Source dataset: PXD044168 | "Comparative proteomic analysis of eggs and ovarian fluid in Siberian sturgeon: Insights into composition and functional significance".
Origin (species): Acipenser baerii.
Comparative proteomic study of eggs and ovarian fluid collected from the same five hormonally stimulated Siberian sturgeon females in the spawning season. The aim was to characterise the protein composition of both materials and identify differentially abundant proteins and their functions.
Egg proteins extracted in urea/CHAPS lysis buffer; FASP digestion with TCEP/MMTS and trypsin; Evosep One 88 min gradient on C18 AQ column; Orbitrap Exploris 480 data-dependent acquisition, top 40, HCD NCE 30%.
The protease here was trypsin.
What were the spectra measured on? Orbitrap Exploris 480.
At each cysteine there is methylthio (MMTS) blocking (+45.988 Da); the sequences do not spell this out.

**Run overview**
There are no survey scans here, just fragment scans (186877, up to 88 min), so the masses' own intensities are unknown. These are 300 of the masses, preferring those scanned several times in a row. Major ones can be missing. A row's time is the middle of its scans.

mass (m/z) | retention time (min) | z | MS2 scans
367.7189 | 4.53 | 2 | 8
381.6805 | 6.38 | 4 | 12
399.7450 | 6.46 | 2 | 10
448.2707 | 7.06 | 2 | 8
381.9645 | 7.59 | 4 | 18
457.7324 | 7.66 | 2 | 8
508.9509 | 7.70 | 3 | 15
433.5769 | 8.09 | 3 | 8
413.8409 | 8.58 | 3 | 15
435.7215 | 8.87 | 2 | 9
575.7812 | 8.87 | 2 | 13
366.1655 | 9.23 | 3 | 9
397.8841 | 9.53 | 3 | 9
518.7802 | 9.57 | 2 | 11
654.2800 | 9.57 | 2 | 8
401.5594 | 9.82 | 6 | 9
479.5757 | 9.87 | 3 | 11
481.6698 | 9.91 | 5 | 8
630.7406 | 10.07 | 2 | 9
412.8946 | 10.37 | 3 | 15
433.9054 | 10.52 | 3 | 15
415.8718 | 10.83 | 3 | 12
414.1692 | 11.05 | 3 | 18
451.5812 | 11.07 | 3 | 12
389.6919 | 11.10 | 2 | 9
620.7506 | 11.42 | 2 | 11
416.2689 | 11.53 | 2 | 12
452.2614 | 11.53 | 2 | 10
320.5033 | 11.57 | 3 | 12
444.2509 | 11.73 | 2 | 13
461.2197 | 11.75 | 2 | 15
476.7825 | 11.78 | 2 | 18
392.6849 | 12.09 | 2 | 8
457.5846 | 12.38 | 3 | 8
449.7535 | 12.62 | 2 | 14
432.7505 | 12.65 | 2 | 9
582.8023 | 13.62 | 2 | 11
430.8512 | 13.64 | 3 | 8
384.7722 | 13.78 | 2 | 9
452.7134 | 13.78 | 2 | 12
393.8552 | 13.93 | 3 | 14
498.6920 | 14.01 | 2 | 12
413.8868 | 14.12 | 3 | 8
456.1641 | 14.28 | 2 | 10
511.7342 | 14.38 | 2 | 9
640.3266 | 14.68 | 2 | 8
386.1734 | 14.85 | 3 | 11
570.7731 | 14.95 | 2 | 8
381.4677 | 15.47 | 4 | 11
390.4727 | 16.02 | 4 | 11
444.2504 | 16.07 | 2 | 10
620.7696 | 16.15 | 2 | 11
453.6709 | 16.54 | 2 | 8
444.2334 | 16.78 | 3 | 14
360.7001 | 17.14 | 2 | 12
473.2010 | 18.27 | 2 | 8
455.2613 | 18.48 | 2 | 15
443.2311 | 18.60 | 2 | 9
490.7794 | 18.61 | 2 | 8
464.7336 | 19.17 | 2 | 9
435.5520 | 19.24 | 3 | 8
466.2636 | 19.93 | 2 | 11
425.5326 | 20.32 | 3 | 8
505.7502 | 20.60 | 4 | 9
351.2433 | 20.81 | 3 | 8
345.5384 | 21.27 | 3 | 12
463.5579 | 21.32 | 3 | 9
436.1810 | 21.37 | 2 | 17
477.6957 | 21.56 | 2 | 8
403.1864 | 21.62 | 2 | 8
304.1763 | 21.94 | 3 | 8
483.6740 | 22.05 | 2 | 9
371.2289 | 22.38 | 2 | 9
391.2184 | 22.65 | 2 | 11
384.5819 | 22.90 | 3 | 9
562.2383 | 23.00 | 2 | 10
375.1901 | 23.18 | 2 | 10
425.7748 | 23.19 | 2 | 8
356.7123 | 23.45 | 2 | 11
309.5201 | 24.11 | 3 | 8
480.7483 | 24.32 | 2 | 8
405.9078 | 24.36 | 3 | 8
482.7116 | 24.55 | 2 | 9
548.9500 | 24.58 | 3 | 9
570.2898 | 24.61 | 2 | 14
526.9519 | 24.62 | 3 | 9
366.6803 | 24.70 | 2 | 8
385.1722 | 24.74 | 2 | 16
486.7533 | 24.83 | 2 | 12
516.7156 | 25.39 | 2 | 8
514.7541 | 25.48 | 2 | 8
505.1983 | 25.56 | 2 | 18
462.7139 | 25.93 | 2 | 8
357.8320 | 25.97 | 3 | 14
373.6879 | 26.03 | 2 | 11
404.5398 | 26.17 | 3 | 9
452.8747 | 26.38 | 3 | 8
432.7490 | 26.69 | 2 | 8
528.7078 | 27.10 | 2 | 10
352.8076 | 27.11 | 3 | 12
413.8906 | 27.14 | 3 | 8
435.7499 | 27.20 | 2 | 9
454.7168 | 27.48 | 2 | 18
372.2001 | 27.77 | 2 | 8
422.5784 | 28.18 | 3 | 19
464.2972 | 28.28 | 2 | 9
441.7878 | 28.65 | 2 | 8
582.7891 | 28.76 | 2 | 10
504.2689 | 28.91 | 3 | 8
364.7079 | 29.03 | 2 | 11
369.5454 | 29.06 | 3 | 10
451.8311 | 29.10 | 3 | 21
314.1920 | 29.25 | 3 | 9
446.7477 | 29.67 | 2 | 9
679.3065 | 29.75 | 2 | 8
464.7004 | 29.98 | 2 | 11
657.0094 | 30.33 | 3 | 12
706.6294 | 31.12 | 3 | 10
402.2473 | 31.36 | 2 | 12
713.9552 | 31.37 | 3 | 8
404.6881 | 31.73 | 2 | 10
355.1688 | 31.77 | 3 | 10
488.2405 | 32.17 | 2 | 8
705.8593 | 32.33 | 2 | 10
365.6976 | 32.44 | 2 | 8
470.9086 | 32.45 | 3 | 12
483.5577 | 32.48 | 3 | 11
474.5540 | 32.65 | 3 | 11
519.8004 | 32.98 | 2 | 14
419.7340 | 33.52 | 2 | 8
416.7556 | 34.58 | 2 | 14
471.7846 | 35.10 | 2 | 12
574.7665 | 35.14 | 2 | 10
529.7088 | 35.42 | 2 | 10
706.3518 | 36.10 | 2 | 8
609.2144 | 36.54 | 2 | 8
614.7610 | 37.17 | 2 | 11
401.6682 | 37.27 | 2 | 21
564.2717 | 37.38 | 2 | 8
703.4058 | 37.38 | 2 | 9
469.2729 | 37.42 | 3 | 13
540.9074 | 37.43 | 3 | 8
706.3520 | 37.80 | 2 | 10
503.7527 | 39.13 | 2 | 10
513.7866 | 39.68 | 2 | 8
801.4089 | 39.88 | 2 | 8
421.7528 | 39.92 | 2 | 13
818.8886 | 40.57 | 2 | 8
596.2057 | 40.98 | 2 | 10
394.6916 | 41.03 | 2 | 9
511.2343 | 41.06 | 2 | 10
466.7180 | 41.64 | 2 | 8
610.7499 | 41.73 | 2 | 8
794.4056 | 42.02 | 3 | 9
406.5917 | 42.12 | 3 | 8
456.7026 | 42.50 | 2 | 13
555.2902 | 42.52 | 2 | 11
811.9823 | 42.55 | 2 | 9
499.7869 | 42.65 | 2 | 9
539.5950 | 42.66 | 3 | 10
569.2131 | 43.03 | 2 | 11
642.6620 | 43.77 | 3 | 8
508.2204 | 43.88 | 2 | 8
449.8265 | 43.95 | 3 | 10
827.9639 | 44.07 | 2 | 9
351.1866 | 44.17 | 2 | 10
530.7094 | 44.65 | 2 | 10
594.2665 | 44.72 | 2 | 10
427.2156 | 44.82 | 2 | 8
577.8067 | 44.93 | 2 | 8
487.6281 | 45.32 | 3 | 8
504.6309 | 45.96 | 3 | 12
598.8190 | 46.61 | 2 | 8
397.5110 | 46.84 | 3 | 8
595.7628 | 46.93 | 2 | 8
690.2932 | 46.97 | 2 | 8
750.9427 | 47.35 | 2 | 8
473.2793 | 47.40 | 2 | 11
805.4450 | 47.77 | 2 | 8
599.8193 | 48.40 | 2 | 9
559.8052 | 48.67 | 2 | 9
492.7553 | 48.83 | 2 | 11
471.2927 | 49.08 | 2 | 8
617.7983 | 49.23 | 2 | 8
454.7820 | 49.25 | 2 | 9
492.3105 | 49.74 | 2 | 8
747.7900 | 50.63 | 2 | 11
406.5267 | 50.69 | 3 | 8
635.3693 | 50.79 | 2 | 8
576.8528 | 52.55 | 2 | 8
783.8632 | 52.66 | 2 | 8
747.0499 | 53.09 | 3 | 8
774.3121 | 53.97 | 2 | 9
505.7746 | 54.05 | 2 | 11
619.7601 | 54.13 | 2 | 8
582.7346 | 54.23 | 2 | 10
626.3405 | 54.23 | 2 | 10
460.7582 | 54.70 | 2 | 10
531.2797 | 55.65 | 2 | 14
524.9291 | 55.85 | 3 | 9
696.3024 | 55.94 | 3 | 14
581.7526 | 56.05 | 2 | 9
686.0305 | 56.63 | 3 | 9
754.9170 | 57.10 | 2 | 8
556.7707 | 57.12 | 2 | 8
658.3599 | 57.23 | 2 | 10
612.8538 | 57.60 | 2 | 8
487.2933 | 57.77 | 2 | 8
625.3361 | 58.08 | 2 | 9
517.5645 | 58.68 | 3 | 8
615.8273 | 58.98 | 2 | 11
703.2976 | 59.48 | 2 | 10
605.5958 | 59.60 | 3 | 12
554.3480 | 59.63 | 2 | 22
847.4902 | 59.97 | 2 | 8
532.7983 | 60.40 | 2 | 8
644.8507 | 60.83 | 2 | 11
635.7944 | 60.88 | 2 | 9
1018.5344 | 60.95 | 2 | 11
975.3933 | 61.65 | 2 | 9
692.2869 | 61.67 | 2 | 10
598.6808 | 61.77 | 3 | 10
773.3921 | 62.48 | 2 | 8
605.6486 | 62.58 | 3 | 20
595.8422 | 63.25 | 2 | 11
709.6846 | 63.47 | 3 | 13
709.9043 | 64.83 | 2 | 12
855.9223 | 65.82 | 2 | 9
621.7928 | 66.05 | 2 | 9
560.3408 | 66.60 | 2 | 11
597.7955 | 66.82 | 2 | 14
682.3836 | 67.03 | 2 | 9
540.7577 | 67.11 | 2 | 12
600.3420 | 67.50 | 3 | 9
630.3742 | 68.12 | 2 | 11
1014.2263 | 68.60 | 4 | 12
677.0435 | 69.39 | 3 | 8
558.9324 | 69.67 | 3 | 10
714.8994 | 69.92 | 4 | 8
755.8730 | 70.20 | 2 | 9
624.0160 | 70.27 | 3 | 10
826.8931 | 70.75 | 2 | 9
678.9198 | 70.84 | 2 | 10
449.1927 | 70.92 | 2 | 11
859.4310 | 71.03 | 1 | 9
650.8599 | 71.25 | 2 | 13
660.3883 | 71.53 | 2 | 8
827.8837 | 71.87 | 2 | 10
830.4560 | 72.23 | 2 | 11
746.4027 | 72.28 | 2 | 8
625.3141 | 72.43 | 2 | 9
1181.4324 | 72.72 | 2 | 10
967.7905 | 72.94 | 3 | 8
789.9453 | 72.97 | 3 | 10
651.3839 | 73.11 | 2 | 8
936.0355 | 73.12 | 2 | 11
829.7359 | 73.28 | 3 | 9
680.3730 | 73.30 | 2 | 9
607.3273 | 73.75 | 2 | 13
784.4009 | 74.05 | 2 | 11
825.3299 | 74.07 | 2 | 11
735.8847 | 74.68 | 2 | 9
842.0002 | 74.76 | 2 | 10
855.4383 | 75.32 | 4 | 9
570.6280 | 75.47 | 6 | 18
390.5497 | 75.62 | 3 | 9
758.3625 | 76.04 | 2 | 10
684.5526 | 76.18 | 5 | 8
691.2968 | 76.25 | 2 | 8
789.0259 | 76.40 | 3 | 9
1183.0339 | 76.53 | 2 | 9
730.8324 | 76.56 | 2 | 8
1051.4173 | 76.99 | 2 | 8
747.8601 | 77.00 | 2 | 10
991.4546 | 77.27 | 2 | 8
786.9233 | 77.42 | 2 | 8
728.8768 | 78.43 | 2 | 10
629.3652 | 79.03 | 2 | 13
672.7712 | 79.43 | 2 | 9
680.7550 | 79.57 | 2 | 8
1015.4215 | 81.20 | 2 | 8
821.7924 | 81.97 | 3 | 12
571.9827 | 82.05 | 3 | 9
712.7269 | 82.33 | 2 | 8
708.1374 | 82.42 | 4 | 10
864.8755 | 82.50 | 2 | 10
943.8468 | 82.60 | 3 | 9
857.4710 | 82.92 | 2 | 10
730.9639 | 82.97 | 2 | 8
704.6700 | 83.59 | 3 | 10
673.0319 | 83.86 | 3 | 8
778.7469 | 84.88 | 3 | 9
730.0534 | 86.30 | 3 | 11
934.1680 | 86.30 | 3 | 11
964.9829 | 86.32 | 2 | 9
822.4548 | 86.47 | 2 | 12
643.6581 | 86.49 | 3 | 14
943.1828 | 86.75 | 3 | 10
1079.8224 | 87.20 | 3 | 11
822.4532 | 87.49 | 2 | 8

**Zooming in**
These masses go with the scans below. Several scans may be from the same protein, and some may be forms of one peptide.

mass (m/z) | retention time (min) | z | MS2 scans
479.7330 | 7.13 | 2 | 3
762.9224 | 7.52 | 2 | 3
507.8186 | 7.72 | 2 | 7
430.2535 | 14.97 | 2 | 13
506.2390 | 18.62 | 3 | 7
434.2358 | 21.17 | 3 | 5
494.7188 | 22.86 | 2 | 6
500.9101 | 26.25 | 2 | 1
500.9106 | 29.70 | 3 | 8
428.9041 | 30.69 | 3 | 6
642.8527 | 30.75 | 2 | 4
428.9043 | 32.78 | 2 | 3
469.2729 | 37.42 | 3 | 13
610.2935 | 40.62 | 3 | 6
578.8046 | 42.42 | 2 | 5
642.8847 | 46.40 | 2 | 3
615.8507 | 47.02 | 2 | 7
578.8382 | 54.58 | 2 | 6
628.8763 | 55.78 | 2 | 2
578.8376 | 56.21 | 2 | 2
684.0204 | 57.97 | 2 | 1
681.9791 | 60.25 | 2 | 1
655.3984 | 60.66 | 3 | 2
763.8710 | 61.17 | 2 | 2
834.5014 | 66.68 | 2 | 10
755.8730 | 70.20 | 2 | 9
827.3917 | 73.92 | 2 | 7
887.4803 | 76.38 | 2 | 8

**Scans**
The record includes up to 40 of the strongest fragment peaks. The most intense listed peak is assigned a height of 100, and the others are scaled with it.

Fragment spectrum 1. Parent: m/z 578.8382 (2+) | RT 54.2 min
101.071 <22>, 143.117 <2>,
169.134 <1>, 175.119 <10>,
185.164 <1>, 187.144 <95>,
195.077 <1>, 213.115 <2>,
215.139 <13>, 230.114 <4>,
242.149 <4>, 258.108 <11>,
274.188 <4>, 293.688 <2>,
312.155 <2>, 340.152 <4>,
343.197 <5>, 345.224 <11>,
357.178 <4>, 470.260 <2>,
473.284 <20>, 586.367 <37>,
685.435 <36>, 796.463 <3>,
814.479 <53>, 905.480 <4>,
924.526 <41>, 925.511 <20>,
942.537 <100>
Peaks accounted for:
- y1, 175.119
- y2, 274.188
- y3, 345.224
- y4, 473.284
- y5, 586.367
- y5²⁺, 293.688
- y6, 685.435
- y7, 814.479
- y8, 942.537
- b2, 215.139
- b3, 343.197
- y7-H2O, 796.463
- y8-H2O, 924.526
- y8-NH3, 925.511
- a2, 187.144
- QE-CO internal, 230.114
- IQ internal, 242.149
- QE internal, 258.108
- QEV internal, 357.178
- IQEV internal, 470.260
- imm Q, 101.071
Leading candidate: TIQEVLQAVR
Estimated confidence: secure, 99%

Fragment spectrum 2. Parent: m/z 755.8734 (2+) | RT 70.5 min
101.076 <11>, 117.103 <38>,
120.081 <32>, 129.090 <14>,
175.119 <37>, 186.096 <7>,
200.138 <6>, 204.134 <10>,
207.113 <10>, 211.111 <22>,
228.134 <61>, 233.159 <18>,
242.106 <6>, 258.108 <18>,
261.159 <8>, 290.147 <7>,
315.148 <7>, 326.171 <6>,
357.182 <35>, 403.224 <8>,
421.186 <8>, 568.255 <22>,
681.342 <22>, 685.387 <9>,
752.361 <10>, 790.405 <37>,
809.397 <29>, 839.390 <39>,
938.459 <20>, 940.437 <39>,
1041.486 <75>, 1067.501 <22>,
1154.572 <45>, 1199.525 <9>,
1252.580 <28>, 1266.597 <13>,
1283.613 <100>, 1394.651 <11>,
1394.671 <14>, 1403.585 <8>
Peaks accounted for:
- y1, 175.119
- y2, 290.147
- y3, 421.186
- y4, 568.255
- y5, 681.342
- y6, 809.397
- y7, 940.437
- y8, 1041.486
- y9, 1154.572
- y10, 1283.613
- b2, 228.134
- y10-NH3, 1266.597
- y11-NH3, 1394.651
- b2-NH3, 211.111
- a2, 200.138
- QE internal, 258.108
- LF internal, 261.159
- imm F, 120.081
Leading candidate: VQELTMQLFMDR
Estimated confidence: secure, 99%

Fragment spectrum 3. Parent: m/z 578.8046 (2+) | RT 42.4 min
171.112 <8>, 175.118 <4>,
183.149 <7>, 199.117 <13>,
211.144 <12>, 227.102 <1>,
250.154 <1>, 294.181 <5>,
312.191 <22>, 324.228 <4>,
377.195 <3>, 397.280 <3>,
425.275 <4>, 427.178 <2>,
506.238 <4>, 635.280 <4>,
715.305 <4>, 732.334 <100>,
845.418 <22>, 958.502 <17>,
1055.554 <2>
Peaks accounted for:
- y1, 175.118
- y3, 377.195
- y4, 506.238
- y5, 635.280
- y6, 732.334
- y7, 845.418
- y8, 958.502
- y9, 1055.554
- b3, 312.191
- b4, 425.275
- y6-NH3, 715.305
- b3-H2O, 294.181
- a2, 171.112
- a4, 397.280
- PL-CO internal, 183.149
- PL internal, 211.144
- PE internal, 227.102
- PLL internal, 324.228
- PEEA internal, 427.178
Leading candidate: TPLLPEEAMR
Estimated confidence: secure, 99%

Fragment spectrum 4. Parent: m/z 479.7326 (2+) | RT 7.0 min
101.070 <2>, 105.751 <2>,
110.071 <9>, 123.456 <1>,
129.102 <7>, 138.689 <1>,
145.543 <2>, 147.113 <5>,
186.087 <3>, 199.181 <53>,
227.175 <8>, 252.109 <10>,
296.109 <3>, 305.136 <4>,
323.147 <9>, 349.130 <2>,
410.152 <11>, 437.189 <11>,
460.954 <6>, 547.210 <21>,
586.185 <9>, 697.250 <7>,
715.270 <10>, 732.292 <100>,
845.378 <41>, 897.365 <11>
Peaks accounted for:
- y1, 147.113
- y2, 296.109
- y3, 410.152
- y4, 547.210
- y6, 732.292
- y7, 845.378
- b2, 227.175
- y1-H2O, 129.102
- y6-NH3, 715.270
- a2, 199.181
- GQ internal, 186.087
- HN internal, 252.109
- GQH internal, 323.147
- GQHN internal, 437.189
- imm Q, 101.070
- imm H, 110.071
Leading candidate: IIGQHNCK
Estimated confidence: secure, 99%

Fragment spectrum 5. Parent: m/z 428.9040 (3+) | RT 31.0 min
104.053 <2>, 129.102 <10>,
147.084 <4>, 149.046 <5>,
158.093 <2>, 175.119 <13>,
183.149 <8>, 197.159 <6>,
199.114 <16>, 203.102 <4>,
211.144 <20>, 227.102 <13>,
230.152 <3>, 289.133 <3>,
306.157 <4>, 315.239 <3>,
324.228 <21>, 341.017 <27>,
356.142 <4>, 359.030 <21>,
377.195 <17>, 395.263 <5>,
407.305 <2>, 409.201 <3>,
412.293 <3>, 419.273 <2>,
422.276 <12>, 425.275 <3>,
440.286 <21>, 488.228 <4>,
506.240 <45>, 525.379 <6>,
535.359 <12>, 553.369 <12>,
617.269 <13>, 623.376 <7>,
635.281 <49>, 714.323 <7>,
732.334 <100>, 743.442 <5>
Relative to scan 3, this peptide measures about 128.10 Da heavier. Shared peaks include that scan's y1, y3, y4, y5 and y6. Shifted by that mass: that scan's b3 to 440.286 (b4 here), b4 to 553.369 (b5 here).
Peaks accounted for:
- y1, 175.119
- y2, 306.157
- y3, 377.195
- y4, 506.240
- y5, 635.281
- y6, 732.334
- b2, 230.152
- b4, 440.286
- b5, 553.369
- y1-NH3, 158.093
- y2-NH3, 289.133
- y4-H2O, 488.228
- y5-H2O, 617.269
- y6-H2O, 714.323
- b4-H2O, 422.276
- b5-H2O, 535.359
- a4, 412.293
- a5, 525.379
- PL-CO internal, 183.149
- PL internal, 211.144
- PE internal, 227.102
- PLL internal, 324.228
- PEE internal, 356.142
- TPLL internal, 425.275
- imm M, 104.053
Leading candidate: KTPLLPEEAMR
Estimated confidence: secure, 99%

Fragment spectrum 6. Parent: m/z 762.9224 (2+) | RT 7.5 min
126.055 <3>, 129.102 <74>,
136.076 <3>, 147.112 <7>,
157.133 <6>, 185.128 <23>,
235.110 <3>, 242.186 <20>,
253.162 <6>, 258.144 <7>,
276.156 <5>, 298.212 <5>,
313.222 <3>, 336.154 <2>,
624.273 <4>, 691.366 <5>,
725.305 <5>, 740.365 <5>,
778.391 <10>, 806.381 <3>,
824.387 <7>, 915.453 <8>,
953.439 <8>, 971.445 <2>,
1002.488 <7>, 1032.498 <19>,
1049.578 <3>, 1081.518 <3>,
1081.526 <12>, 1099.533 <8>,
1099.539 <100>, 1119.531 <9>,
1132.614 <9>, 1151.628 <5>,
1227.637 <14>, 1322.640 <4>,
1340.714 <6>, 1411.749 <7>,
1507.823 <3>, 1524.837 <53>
Peaks accounted for:
- y1, 147.112
- y2, 276.156
- y7, 691.366
- y8, 778.391
- y9, 915.453
- y10, 1002.488
- y11, 1099.539
- y12, 1227.637
- y13, 1340.714
- y14, 1411.749
- b2, 185.128
- b3, 298.212
- b11, 1049.578
- y1-H2O, 129.102
- y2-H2O, 258.144
- y11-H2O, 1081.526
- b12-H2O, 1132.614
- a2, 157.133
- prec, 1524.837
- LK internal, 242.186
- ALK internal, 313.222
Leading candidate: IALKPSHSSGATVEK
Estimated confidence: secure, 99%

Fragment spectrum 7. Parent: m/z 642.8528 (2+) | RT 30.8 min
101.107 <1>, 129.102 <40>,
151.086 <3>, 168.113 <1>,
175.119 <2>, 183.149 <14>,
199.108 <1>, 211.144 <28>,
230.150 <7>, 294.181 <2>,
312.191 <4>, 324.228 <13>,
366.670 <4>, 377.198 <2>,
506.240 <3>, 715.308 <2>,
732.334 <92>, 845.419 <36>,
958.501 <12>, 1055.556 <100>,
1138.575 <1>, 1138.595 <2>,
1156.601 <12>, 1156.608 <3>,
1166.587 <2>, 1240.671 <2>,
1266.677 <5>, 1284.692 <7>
The same neutral mass as scan 5, at another charge and at about the same time. Shared peaks include scan 5's b2, y1, y3, y4 and y6.
Peaks accounted for:
- y1, 175.119
- y3, 377.198
- y4, 506.240
- y6, 732.334
- y6²⁺, 366.670
- y7, 845.419
- y8, 958.501
- y9, 1055.556
- y10, 1156.601
- b2, 230.150
- y6-NH3, 715.308
- y10-H2O, 1138.595
- a1, 101.107
- prec, 1284.692
- PL-CO internal, 183.149
- TP internal, 199.108
- PL internal, 211.144
- TPL-H2O internal, 294.181
- TPL internal, 312.191
- PLL internal, 324.228
Leading candidate: KTPLLPEEAMR
Estimated confidence: secure, 99%

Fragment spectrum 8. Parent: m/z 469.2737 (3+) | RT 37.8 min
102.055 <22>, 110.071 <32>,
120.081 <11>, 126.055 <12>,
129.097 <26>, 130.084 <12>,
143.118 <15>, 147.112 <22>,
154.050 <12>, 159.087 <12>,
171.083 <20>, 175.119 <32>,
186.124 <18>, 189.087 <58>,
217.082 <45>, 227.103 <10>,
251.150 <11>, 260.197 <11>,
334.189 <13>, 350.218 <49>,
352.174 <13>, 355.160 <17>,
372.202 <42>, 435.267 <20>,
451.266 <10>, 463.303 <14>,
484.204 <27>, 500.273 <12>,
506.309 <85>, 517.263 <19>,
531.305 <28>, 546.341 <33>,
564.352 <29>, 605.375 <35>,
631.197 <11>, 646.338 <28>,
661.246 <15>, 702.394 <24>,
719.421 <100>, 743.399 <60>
Peaks accounted for:
- y1, 147.112
- y2, 260.197
- y5, 646.338
- y6, 743.399
- y6²⁺, 372.202
- b3, 350.218
- b4, 463.303
- b5, 564.352
- y1-NH3, 130.084
- y4-NH3, 500.273
- b5-H2O, 546.341
- PEQ internal, 355.160
- VHIT internal, 451.266
- PEQE internal, 484.204
- imm E, 102.055
- imm H, 110.071
Leading candidate: LVHITVPEQELK
Estimated confidence: secure, 99%

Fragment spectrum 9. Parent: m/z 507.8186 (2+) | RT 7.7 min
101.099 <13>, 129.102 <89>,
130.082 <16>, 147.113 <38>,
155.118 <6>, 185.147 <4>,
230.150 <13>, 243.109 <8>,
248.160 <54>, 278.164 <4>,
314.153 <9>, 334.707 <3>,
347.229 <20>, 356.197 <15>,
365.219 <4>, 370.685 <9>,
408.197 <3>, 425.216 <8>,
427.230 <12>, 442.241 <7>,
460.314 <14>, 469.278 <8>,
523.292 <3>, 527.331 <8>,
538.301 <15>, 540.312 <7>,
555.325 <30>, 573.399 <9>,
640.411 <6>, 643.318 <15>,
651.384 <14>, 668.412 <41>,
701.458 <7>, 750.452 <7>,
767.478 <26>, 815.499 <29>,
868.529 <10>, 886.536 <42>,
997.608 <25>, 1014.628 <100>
Peaks accounted for:
- y1, 147.113
- y2, 248.160
- y3, 347.229
- y4, 460.314
- y5, 573.399
- y6, 701.458
- y7, 815.499
- y8, 886.536
- b4, 442.241
- b5, 555.325
- b5²⁺, 278.164
- b6, 668.412
- b6²⁺, 334.707
- b7, 767.478
- b8, 868.529
- y1-H2O, 129.102
- y2-H2O, 230.150
- b4-NH3, 425.216
- b5-NH3, 538.301
- b6-NH3, 651.384
- b7-NH3, 750.452
- a5, 527.331
- a6, 640.411
- prec, 1014.628
- NQ internal, 243.109
- ANQI internal, 427.230
- NQII internal, 469.278
Leading candidate: KANQIIVTK
Estimated confidence: secure, 99%

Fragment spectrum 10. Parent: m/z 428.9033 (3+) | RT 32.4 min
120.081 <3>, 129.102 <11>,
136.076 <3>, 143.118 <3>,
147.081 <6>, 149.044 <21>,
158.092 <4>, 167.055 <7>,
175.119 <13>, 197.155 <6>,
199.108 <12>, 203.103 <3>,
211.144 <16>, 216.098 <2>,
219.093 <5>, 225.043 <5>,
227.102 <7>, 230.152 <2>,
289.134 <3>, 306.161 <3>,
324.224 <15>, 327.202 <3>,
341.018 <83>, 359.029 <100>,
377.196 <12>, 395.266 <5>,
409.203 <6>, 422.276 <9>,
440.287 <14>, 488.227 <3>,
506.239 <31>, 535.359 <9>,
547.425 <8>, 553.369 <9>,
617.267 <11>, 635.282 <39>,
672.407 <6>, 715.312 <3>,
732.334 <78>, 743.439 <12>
The same precursor as scan 5. The peaks in common include that scan's b4, b5, y1, y2, y3, y4, y5 and y6.
Peaks accounted for:
- y1, 175.119
- y2, 306.161
- y3, 377.196
- y4, 506.239
- y5, 635.282
- y6, 732.334
- b2, 230.152
- b3, 327.202
- b4, 440.287
- b5, 553.369
- y1-NH3, 158.092
- y2-NH3, 289.134
- y4-H2O, 488.227
- y5-H2O, 617.267
- y6-NH3, 715.312
- b4-H2O, 422.276
- b5-H2O, 535.359
- TP internal, 199.108
- PL internal, 211.144
- PE internal, 227.102
Leading candidate: KTPLLPEEAMR
Estimated confidence: secure, 99%

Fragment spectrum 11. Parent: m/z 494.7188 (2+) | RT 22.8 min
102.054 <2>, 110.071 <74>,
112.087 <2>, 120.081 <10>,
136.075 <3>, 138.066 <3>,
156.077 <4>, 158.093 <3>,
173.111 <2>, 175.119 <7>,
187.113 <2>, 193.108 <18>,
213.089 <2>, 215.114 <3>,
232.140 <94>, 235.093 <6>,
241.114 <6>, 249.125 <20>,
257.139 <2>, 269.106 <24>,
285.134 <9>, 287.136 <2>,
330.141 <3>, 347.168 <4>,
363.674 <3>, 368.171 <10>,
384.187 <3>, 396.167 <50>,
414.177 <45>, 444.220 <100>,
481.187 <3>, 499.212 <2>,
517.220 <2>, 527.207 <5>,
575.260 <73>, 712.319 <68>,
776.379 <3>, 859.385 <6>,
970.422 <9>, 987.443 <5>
Peaks accounted for:
- y1, 175.119
- y2, 232.140
- y3, 347.168
- y4, 444.220
- y5, 575.260
- y6, 712.319
- y7, 859.385
- b3, 414.177
- y1-NH3, 158.093
- y2-NH3, 215.114
- y3-NH3, 330.141
- b3-H2O, 396.167
- b4-H2O, 527.207
- a1, 102.054
- a2, 249.125
- PD internal, 213.089
- HM-CO internal, 241.114
- FH-CO internal, 257.139
- HM internal, 269.106
- FH internal, 285.134
- HMPD internal, 481.187
- imm H, 110.071
- imm R-NH3, 112.087
- imm F, 120.081
Leading candidate: EFHMPDGR
Estimated confidence: secure, 99%

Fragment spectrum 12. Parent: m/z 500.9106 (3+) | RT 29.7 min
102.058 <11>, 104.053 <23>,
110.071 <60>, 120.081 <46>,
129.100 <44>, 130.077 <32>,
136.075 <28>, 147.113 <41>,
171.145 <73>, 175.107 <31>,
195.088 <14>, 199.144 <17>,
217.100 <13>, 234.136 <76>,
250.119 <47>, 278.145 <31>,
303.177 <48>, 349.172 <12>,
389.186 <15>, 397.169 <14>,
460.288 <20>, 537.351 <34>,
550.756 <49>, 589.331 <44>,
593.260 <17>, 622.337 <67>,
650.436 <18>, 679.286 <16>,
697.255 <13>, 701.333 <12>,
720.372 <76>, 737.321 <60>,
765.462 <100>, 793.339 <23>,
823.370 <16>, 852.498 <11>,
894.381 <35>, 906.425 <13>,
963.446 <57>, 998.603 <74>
Peaks accounted for:
- y1, 147.113
- y5, 593.260
- y7, 793.339
- y7²⁺, 397.169
- y8, 906.425
- y9, 963.446
- y10²⁺, 550.756
- y13²⁺, 701.333
- b2, 199.144
- y3-H2O, 389.186
- imm M, 104.053
- imm H, 110.071
Leading candidate: VVAMHGLAEADEMK
Estimated confidence: secure, 99%

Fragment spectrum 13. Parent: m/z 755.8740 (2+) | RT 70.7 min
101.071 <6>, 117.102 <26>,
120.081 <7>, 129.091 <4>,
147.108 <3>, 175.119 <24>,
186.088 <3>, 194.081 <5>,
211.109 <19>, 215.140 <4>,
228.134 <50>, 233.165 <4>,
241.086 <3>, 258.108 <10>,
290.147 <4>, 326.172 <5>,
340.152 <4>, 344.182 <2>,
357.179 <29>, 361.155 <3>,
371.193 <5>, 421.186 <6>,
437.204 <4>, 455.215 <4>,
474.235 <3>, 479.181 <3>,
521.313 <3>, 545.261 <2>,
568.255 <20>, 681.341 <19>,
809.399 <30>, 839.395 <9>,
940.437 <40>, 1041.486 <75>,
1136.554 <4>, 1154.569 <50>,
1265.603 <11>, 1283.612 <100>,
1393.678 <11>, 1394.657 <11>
The same precursor as scan 2 and at about the same time. The peaks in common include that scan's y3, y4, y5, y6, y7, y8, y9 and y10.
Peaks accounted for:
- y1, 175.119
- y2, 290.147
- y3, 421.186
- y4, 568.255
- y5, 681.341
- y6, 809.399
- y7, 940.437
- y8, 1041.486
- y9, 1154.569
- y10, 1283.612
- b2, 228.134
- b3, 357.179
- y9-H2O, 1136.554
- y10-H2O, 1265.603
- b2-NH3, 211.109
- b3-NH3, 340.152
- LT internal, 215.140
- QE internal, 258.108
- ELT-H2O internal, 326.172
- ELT internal, 344.182
- TMQ internal, 361.155
- QEL internal, 371.193
- LTMQ internal, 474.235
- imm Q, 101.071
- imm F, 120.081
Leading candidate: VQELTMQLFMDR
Estimated confidence: secure, 99%

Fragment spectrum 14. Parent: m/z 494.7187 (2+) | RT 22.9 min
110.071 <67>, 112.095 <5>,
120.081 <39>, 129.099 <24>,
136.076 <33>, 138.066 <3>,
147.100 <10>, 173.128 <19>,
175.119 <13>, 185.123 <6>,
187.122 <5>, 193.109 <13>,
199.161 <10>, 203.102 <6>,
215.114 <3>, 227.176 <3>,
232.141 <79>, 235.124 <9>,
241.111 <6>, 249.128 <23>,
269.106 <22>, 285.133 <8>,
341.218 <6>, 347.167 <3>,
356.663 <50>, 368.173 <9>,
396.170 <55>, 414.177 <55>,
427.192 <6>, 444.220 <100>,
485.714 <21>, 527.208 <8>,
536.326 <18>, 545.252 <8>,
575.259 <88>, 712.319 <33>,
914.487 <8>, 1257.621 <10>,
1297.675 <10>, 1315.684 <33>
Same precursor as scan 11 and at about the same time. Shared peaks include scan 11's b3, y1, y2, y3, y4, y5 and y6.
Peaks accounted for:
- y1, 175.119
- y2, 232.141
- y3, 347.167
- y4, 444.220
- y5, 575.259
- y6, 712.319
- y6²⁺, 356.663
- b3, 414.177
- y2-NH3, 215.114
- y4-NH3, 427.192
- b3-H2O, 396.170
- b4-H2O, 527.208
- prec-H2O²⁺, 485.714
- HM-CO internal, 241.111
- HM internal, 269.106
- FH internal, 285.133
- imm H, 110.071
- imm F, 120.081
Leading candidate: EFHMPDGR
Estimated confidence: secure, 99%

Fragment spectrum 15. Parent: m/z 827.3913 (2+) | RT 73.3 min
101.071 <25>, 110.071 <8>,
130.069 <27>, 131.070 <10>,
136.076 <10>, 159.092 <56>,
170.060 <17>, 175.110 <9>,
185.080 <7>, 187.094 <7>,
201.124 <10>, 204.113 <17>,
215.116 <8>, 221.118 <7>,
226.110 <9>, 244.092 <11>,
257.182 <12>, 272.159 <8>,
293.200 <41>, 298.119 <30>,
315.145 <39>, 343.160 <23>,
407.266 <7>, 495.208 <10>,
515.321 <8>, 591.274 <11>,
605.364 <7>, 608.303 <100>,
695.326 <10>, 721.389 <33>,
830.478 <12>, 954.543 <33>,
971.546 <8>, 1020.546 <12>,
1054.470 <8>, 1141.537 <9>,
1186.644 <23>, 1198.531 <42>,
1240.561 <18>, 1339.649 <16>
Peaks accounted for:
- y5, 608.303
- y6, 721.389
- y9, 1020.546
- y11, 1240.561
- y12, 1339.649
- b2, 315.145
- y5-NH3, 591.274
- b2-NH3, 298.119
- imm Q, 101.071
- imm Y, 136.076
- imm W, 159.092
Leading candidate: WQVCADAILPSNYK
Estimated confidence: probable, 90%

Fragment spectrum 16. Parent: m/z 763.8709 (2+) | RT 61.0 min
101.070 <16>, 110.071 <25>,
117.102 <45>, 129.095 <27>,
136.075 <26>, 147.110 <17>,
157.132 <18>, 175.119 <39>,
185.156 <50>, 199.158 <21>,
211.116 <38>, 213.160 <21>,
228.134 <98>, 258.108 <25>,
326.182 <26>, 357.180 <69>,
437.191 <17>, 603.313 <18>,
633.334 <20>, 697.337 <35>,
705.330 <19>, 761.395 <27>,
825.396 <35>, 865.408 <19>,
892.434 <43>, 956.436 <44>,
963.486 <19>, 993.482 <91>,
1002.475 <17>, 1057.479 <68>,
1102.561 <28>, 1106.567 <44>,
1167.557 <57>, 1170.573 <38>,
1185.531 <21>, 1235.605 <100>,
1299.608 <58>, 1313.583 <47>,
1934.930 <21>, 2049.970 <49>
Relative to scan 13, the neutral mass is about 15.99 Da heavier. Recurring here: that scan's b2, b3 and y1. Shifted by that mass: that scan's y5 to 697.337, y6 to 825.396, y7 to 956.436, y8 to 1057.479, y9 to 1170.573.
Peaks accounted for:
- y1, 175.119
- y5, 697.337
- y6, 825.396
- y7, 956.436
- y8, 1057.479
- y9, 1170.573
- y10, 1299.608
- b2, 228.134
- b3, 357.180
- y5-CH4SO, 633.334
- y6-CH4SO, 761.395
- y7-CH4SO, 892.434
- y8-CH4SO, 993.482
- y9-CH4SO, 1106.567
- y11-H2O²⁺, 705.330
- imm Q, 101.070
Leading candidate: VQELTMQLFM[+15.9949]DR
Estimated confidence: secure, 99%

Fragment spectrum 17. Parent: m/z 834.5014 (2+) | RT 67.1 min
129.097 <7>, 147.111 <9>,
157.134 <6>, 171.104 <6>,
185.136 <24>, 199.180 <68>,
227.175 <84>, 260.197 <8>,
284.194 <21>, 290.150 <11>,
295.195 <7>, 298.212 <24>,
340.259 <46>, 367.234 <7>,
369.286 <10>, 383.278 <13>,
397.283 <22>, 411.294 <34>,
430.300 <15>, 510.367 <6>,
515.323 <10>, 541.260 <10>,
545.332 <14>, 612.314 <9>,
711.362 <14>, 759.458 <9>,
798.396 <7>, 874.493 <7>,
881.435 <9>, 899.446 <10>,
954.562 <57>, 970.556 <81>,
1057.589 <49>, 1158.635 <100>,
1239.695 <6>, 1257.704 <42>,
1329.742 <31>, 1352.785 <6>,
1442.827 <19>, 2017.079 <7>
Peaks accounted for:
- y1, 147.111
- y2, 260.197
- y4, 430.300
- y5, 545.332
- y7, 759.458
- y9, 970.556
- y10, 1057.589
- y11, 1158.635
- y12, 1257.704
- b2, 227.175
- b3, 340.259
- b4, 411.294
- b5, 510.367
- y12-H2O, 1239.695
- a2, 199.180
- LAV internal, 284.194
- ILA internal, 298.212
- ILAV internal, 397.283
- PNTID internal, 541.260
Leading candidate: IILAVTSPNTIDAVIK
Estimated confidence: secure, 99%

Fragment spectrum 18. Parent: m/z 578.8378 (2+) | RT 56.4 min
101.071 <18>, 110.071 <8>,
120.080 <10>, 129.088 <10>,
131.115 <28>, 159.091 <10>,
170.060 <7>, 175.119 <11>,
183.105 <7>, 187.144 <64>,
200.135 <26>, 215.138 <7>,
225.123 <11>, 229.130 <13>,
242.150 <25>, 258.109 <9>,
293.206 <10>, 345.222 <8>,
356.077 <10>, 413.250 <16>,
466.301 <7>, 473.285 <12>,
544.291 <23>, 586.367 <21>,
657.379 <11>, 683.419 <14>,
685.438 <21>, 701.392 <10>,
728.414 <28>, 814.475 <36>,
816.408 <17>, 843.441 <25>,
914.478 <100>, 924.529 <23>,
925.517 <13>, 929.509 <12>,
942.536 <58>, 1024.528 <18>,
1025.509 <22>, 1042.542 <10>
The same precursor as scan 1, but 2 min later. The peaks in common include scan 1's b2, y1, y3, y4, y5, y6, y7 and y8.
Peaks accounted for:
- y1, 175.119
- y3, 345.222
- y4, 473.285
- y5, 586.367
- y6, 685.438
- y7, 814.475
- y8, 942.536
- b2, 215.138
- y8-H2O, 924.529
- y8-NH3, 925.517
- a2, 187.144
- imm Q, 101.071
Leading candidate: TIQEVLQAVR
Estimated confidence: secure, 99%

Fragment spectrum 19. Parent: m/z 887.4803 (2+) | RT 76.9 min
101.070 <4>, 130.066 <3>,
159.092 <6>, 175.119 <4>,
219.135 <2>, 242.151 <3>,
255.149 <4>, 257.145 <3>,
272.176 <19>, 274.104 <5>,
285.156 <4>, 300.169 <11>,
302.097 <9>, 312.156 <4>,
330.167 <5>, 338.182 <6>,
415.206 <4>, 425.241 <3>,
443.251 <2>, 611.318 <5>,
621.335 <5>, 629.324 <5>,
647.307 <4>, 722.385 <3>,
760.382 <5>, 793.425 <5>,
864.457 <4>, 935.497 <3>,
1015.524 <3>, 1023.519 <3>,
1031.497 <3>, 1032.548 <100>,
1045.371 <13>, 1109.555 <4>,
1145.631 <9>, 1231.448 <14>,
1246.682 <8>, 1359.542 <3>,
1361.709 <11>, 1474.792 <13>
Peaks accounted for:
- y1, 175.119
- y5, 621.335
- y6, 722.385
- y7, 793.425
- y8, 864.457
- y9, 935.497
- y10, 1032.548
- y11, 1145.631
- y12, 1246.682
- y13, 1361.709
- y14, 1474.792
- b2, 300.169
- b5, 629.324
- y10-NH3, 1015.524
- b5-H2O, 611.318
- a2, 272.176
- LDT-H2O internal, 312.156
- LDT internal, 330.167
- ILDT internal, 443.251
- imm W, 159.092
Leading candidate: WILDTLPAAATPTTFR
Estimated confidence: secure, 99%

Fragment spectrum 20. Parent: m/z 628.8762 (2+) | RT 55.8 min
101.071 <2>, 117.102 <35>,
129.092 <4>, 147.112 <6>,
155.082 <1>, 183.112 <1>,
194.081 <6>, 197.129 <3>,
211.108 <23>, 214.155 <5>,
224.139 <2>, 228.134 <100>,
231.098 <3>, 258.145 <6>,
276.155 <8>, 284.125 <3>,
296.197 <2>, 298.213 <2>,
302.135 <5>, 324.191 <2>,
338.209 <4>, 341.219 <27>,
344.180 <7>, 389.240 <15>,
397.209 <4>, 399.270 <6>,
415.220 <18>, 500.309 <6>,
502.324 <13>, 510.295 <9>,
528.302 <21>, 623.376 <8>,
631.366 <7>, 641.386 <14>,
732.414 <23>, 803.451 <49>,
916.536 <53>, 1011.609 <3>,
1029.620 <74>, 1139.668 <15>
Peaks accounted for:
- y1, 147.112
- y2, 276.155
- y3, 389.240
- y4, 502.324
- y5, 631.366
- y6, 732.414
- y7, 803.451
- y8, 916.536
- y9, 1029.620
- b2, 228.134
- b3, 341.219
- y2-H2O, 258.145
- y9-H2O, 1011.609
- y10-H2O, 1139.668
- b2-NH3, 211.108
- b3-NH3, 324.191
- TE internal, 231.098
- ATE-H2O internal, 284.125
- LLA internal, 298.213
- ATE internal, 302.135
- TEI internal, 344.180
- LATE internal, 415.220
- imm Q, 101.071
Leading candidate: VQLLATEIIEK
Estimated confidence: secure, 99%

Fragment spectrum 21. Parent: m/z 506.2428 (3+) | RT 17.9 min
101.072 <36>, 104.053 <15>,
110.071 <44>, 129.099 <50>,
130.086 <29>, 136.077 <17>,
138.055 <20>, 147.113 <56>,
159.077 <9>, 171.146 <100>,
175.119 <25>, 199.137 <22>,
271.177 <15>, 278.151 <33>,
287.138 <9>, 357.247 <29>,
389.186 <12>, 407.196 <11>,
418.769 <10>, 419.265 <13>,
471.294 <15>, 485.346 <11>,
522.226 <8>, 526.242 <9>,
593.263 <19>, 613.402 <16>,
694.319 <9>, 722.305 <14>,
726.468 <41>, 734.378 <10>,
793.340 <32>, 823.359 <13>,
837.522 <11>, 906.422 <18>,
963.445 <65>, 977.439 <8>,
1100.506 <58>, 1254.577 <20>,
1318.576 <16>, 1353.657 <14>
Against scan 12, the neutral mass is about 16.00 Da heavier. Shared peaks include that scan's y1, y5, y7, y8 and y9.
Peaks accounted for:
- y1, 147.113
- y2, 278.151
- y3, 407.196
- y4, 522.226
- y5, 593.263
- y6, 722.305
- y7, 793.340
- y8, 906.422
- y9, 963.445
- y10, 1100.506
- y12, 1318.576
- y1-NH3, 130.086
- y3-H2O, 389.186
- y12-CH4SO, 1254.577
- a2, 171.146
- imm M, 104.053
- imm H, 110.071
Leading candidate: VVAM[+15.9949]HGLAEADEMK
Estimated confidence: secure, 99%

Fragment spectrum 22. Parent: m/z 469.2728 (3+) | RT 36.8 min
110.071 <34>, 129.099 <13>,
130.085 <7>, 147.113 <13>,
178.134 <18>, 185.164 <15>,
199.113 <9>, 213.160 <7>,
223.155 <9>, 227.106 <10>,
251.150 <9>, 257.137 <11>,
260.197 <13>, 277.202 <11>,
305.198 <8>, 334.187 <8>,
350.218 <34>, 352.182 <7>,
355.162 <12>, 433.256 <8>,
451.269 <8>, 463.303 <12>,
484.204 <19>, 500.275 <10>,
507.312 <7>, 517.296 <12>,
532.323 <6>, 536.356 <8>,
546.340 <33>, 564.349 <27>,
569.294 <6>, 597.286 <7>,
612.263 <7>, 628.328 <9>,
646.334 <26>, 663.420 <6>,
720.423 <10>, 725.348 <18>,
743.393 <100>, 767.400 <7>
The same precursor as scan 8. Shared peaks include scan 8's b3, b4, b5, y1, y2, y5 and y6.
Peaks accounted for:
- y1, 147.113
- y2, 260.197
- y4, 517.296
- y5, 646.334
- y6, 743.393
- b2, 213.160
- b3, 350.218
- b4, 463.303
- b5, 564.349
- b6, 663.420
- y1-NH3, 130.085
- y4-NH3, 500.275
- y5-H2O, 628.328
- b5-H2O, 546.340
- a2, 185.164
- a5, 536.356
- HI-CO internal, 223.155
- HI internal, 251.150
- PEQ internal, 355.162
- VHIT internal, 451.269
- PEQE internal, 484.204
- PEQEL internal, 597.286
- imm H, 110.071
Leading candidate: LVHITVPEQELK
Estimated confidence: secure, 99%

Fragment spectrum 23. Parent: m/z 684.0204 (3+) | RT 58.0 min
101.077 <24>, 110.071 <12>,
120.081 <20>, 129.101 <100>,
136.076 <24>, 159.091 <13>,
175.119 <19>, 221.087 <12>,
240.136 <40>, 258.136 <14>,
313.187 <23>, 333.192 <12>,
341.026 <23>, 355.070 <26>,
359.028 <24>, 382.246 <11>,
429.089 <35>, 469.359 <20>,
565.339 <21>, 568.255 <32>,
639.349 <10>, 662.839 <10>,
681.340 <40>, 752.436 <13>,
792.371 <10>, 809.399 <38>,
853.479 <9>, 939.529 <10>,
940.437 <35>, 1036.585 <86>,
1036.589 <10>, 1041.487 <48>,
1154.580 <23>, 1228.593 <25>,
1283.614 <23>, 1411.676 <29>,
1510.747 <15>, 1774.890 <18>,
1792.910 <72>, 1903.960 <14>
Against scan 13, the neutral mass is about 539.31 Da heavier. Recurring here: scan 13's y1, y4, y5, y6, y7, y8, y9 and y10.
Peaks accounted for:
- y1, 175.119
- y4, 568.255
- y5, 681.340
- y6, 809.399
- y7, 940.437
- y8, 1041.487
- y9, 1154.580
- y10, 1283.614
- y11, 1411.676
- y12, 1510.747
- y15, 1792.910
- y6-NH3, 792.371
- y15-H2O, 1774.890
- b2-H2O, 240.136
- PGKV internal, 382.246
- PGKVQE internal, 639.349
- imm F, 120.081
Leading candidate: KEPGKVQELTMQLFMDR
Estimated confidence: secure, 99%

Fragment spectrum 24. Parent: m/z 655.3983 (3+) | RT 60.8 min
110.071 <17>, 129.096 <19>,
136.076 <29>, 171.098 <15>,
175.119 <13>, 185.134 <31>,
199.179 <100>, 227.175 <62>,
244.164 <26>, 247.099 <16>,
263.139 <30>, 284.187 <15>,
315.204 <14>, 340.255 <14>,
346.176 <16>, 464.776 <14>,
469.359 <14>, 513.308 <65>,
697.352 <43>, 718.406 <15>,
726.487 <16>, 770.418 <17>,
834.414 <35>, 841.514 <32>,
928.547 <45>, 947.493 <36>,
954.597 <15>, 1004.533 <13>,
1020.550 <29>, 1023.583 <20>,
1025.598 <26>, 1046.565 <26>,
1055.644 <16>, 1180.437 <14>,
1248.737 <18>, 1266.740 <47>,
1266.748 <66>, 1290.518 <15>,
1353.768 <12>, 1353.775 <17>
Against scan 17, the neutral mass is about 296.18 Da heavier. Recurring here: that scan's b2. Moved by the same mass: that scan's y4 to 726.487 (y7 here), y5 to 841.514 (y8 here), y7 to 1055.644 (y10 here), y9 to 1266.740 (y12 here), y10 to 1353.775 (y13 here).
Peaks accounted for:
- y2, 244.164
- y3, 315.204
- y7, 726.487
- y8, 841.514
- y9, 954.597
- y10, 1055.644
- y12, 1266.740
- y13, 1353.775
- b2, 227.175
- y12-H2O, 1248.737
- a2, 199.179
Leading candidate: IILAVTSPNTIDAVIKAPK
Estimated confidence: secure, 99%

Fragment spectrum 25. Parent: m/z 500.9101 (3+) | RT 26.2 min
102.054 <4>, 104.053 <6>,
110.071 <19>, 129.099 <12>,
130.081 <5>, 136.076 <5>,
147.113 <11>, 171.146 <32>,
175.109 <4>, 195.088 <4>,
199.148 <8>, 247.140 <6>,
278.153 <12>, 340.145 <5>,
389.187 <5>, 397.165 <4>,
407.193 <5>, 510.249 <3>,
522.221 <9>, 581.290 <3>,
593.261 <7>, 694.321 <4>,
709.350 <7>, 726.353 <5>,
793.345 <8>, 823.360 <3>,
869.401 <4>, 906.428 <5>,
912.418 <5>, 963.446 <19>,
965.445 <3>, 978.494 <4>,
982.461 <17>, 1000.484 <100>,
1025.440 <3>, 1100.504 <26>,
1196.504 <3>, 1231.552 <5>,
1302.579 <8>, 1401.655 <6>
Same precursor as scan 12, but 3 min earlier. Shared peaks include scan 12's b2, y1, y5, y7, y8 and y9.
Peaks accounted for:
- y1, 147.113
- y2, 278.153
- y3, 407.193
- y4, 522.221
- y5, 593.261
- y7, 793.345
- y8, 906.428
- y9, 963.446
- y10, 1100.504
- y11, 1231.552
- y12, 1302.579
- y13, 1401.655
- b2, 199.148
- y3-H2O, 389.187
- a2, 171.146
- HG internal, 195.088
- AMH internal, 340.145
- AMHG internal, 397.165
- imm E, 102.054
- imm M, 104.053
- imm H, 110.071
Leading candidate: VVAMHGLAEADEMK
Estimated confidence: secure, 99%

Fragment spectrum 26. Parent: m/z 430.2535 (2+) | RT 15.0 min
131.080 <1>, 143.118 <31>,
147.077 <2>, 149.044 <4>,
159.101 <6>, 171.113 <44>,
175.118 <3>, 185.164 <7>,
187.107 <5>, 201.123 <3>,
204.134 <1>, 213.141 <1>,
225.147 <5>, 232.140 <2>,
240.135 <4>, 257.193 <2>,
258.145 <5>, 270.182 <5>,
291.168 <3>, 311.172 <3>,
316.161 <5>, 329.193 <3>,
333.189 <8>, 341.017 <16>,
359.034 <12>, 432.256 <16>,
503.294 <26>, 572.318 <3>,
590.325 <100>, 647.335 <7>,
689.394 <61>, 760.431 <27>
Peaks accounted for:
- y1, 175.118
- y2, 232.140
- y3, 333.189
- y4, 432.256
- y5, 503.294
- y6, 590.325
- y7, 689.394
- y8, 760.431
- b2, 171.113
- b3, 270.182
- y3-NH3, 316.161
- y6-H2O, 572.318
- a2, 143.118
- VS internal, 187.107
- VT internal, 201.123
- AVS-H2O internal, 240.135
- AVS internal, 258.145
Leading candidate: VAVSAVTGR
Estimated confidence: secure, 99%

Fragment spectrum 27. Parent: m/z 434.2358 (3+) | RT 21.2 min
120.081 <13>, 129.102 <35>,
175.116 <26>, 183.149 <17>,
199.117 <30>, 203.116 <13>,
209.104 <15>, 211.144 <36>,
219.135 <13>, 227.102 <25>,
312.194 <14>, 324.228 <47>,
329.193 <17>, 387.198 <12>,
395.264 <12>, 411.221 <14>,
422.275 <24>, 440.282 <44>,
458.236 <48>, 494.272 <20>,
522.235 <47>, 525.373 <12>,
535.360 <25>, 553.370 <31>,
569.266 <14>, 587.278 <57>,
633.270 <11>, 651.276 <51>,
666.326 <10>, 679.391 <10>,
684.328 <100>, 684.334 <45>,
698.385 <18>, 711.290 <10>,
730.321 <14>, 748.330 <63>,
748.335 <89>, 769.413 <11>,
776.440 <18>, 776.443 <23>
Against scan 7, this peptide measures about 15.99 Da heavier. Recurring here: that scan's y1. Shifted by that mass: that scan's y4 to 522.235, y6 to 748.330.
Peaks accounted for:
- y1, 175.116
- y4, 522.235
- y5, 651.276
- y6, 748.330
- b4, 440.282
- b5, 553.370
- y3-CH4SO, 329.193
- y4-CH4SO, 458.236
- y5-CH4SO, 587.278
- y5-H2O, 633.270
- y6-CH4SO, 684.328
- y6-H2O, 730.321
- b4-H2O, 422.275
- b5-H2O, 535.360
- a5, 525.373
- TPL internal, 312.194
- PLL internal, 324.228
Leading candidate: KTPLLPEEAM[+15.9949]R
Estimated confidence: secure, 99%

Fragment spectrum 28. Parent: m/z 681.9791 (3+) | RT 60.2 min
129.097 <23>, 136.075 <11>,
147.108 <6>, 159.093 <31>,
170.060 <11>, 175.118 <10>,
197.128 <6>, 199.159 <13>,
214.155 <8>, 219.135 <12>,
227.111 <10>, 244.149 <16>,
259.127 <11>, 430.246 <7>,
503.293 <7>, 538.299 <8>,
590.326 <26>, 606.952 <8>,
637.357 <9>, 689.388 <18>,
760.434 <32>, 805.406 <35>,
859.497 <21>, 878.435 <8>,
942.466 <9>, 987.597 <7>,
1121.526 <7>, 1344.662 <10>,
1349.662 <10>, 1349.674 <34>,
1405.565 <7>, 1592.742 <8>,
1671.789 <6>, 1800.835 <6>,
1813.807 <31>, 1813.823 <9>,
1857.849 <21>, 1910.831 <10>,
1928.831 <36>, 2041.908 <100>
Compared with scan 26, the neutral mass is about 1184.42 Da heavier. The peaks in common include scan 26's y1, y5, y6, y7 and y8.
Peaks accounted for:
- y1, 175.118
- y5, 503.293
- y6, 590.326
- y7, 689.388
- y8, 760.434
- y9, 859.497
- y9²⁺, 430.246
- y10, 987.597
- y15, 1671.789
- y16, 1800.835
- y17, 1857.849
- imm Y, 136.075
- imm W, 159.093
Leading candidate: WGEECQDYKVAVSAVTGR
Estimated confidence: secure, 99%

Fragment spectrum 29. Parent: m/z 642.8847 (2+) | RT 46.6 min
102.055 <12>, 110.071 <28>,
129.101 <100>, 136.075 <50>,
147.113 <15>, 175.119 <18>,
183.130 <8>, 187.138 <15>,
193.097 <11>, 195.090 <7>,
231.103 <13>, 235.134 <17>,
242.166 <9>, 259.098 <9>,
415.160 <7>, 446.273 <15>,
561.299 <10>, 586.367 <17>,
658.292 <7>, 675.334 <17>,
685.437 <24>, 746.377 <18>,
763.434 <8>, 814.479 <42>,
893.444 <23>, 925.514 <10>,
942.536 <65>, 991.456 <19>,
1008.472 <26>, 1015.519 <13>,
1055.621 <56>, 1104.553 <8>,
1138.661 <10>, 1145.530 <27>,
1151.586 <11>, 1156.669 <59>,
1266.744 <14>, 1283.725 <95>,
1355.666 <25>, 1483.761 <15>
Relative to scan 1, this peptide measures about 128.09 Da heavier. Shared peaks include scan 1's y1, y5, y6, y7 and y8.
Peaks accounted for:
- y1, 175.119
- y5, 586.367
- y6, 685.437
- y7, 814.479
- y8, 942.536
- y9, 1055.621
- y10, 1156.669
- y8-NH3, 925.514
- y10-H2O, 1138.661
- imm E, 102.055
Leading candidate: KTIQEVLQAVR
Estimated confidence: secure, 99%

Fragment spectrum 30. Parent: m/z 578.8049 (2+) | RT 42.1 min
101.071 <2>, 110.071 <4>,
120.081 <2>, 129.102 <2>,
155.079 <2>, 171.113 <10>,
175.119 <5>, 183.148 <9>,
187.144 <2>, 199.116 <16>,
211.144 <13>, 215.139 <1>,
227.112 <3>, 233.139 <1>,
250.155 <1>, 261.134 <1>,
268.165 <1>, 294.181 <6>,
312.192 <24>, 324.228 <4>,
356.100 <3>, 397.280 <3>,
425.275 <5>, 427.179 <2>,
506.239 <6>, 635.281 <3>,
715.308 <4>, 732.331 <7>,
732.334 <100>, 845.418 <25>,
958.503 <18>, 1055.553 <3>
The same precursor as scan 3 and at about the same time. Recurring here: that scan's b4, y1, y4, y5, y6, y7, y8 and y9.
Peaks accounted for:
- y1, 175.119
- y4, 506.239
- y5, 635.281
- y6, 732.334
- y7, 845.418
- y8, 958.503
- y9, 1055.553
- b3, 312.192
- b4, 425.275
- y6-NH3, 715.308
- b3-H2O, 294.181
- a2, 171.113
- a4, 397.280
- PL-CO internal, 183.148
- PL internal, 211.144
- PLL internal, 324.228
- PEEA internal, 427.179
Leading candidate: TPLLPEEAMR
Estimated confidence: secure, 99%

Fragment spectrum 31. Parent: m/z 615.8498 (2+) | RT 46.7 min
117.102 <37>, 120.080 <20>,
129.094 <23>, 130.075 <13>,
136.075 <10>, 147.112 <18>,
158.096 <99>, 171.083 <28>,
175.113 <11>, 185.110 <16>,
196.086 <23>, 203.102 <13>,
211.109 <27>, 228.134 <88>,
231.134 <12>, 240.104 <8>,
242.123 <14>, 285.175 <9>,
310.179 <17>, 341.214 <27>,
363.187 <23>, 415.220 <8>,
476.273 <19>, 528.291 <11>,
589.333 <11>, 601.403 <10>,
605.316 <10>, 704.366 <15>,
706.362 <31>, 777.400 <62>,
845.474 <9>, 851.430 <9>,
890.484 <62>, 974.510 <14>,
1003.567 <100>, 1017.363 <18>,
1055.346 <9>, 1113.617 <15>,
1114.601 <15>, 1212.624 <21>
Peaks accounted for:
- y1, 147.112
- y3, 363.187
- y4, 476.273
- y5, 605.316
- y6, 706.362
- y7, 777.400
- y8, 890.484
- y9, 1003.567
- b2, 228.134
- y10-H2O, 1113.617
- y10-NH3, 1114.601
- b2-NH3, 211.109
- LATE internal, 415.220
Leading candidate: VQLLATEISEK
Estimated confidence: secure, 99%

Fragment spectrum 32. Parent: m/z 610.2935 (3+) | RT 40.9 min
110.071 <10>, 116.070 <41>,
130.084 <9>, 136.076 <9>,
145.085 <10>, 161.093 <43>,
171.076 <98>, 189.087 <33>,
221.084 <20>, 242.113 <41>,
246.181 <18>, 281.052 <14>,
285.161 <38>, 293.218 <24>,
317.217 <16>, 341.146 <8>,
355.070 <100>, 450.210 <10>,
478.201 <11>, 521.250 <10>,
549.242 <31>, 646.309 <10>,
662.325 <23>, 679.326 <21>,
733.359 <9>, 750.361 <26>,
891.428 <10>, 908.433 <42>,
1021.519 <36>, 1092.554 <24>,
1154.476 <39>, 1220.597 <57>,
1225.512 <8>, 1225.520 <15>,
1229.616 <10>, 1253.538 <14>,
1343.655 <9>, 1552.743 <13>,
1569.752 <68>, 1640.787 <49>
Peaks accounted for:
- y2, 246.181
- y3, 317.217
- y6, 679.326
- y7, 750.361
- y9, 908.433
- y10, 1021.519
- y11, 1092.554
- y12, 1229.616
- y13, 1343.655
- y15, 1569.752
- y16, 1640.787
- b2, 189.087
- y1-NH3, 130.084
- b2-H2O, 171.076
- b3-H2O, 242.113
- a2, 161.093
- PEN internal, 341.146
- PENH internal, 478.201
- PENHA internal, 549.242
- PENHAL internal, 662.325
- imm H, 110.071
Leading candidate: STAPENHALSAACNVAVK
Estimated confidence: secure, 99%

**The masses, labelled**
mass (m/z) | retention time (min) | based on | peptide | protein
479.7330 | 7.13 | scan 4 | IIGQHNCK | a variant or close relative of Vitellogenin (E1AW13)
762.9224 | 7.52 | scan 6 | IALKPSHSSGATVEK | a variant or close relative of Vitellogenin (E1AW13)
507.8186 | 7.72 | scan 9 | KANQIIVTK | a variant or close relative of Vitellogenin (E1AW13)
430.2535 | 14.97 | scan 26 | VAVSAVTGR | a variant or close relative of Vitellogenin (E1AW13)
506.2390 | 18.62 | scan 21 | VVAM[+15.9949]HGLAEADEMK | a variant or close relative of Vitellogenin (E1AW13)
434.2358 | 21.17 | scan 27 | KTPLLPEEAM[+15.9949]R | a variant or close relative of Vitellogenin (E1AW13)
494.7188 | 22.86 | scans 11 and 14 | EFHMPDGR | a variant or close relative of Vitellogenin (E1AW13)
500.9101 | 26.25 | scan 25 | VVAMHGLAEADEMK | a variant or close relative of Vitellogenin (E1AW13)
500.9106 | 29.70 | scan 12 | VVAMHGLAEADEMK | a variant or close relative of Vitellogenin (E1AW13)
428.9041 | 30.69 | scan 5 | KTPLLPEEAMR | a variant or close relative of Vitellogenin (E1AW13)
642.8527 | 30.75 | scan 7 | KTPLLPEEAMR | a variant or close relative of Vitellogenin (E1AW13)
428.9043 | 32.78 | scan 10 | KTPLLPEEAMR | a variant or close relative of Vitellogenin (E1AW13)
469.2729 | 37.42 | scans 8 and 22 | LVHITVPEQELK | a variant or close relative of Vitellogenin (E1AW13)
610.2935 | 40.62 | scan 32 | STAPENHALSAACNVAVK | a variant or close relative of Vitellogenin (E1AW13)
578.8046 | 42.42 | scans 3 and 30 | TPLLPEEAMR | a variant or close relative of Vitellogenin (E1AW13)
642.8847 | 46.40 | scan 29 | KTIQEVLQAVR | a variant or close relative of Vitellogenin (E1AW13)
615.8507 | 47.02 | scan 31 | VQLLATEISEK | a variant or close relative of Vitellogenin (E1AW13)
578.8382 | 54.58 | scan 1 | TIQEVLQAVR | a variant or close relative of Vitellogenin (E1AW13)
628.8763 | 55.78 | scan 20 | VQLLATEIIEK | a variant or close relative of Vitellogenin (E1AW13)
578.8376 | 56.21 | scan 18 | TIQEVLQAVR | a variant or close relative of Vitellogenin (E1AW13)
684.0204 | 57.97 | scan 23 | KEPGKVQELTMQLFMDR | a variant or close relative of Vitellogenin (E1AW13)
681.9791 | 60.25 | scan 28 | WGEECQDYKVAVSAVTGR | a variant or close relative of Vitellogenin (E1AW13)
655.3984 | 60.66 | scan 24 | IILAVTSPNTIDAVIKAPK | a variant or close relative of Vitellogenin (E1AW13)
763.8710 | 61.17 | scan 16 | VQELTMQLFM[+15.9949]DR | a variant or close relative of Vitellogenin (E1AW13)
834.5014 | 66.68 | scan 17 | IILAVTSPNTIDAVIK | a variant or close relative of Vitellogenin (E1AW13)
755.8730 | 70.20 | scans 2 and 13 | VQELTMQLFMDR | a variant or close relative of Vitellogenin (E1AW13)
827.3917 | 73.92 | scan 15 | WQVCADAILPSNYK | a variant or close relative of Vitellogenin (E1AW13)
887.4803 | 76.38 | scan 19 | WILDTLPAAATPTTFR | a variant or close relative of Vitellogenin (E1AW13)

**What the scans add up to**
- Scans 1, 2, 3, 4, 5, 6, 7, 8, 9, 10, 11, 12, 13, 14, 15, 16, 17, 18, 19, 20, 21, 22, 23, 24, 25, 26, 27, 28, 29, 30, 31 and 32: 21 peptides of Vitellogenin (E1AW13, Acipenser baerii) or of its close relatives.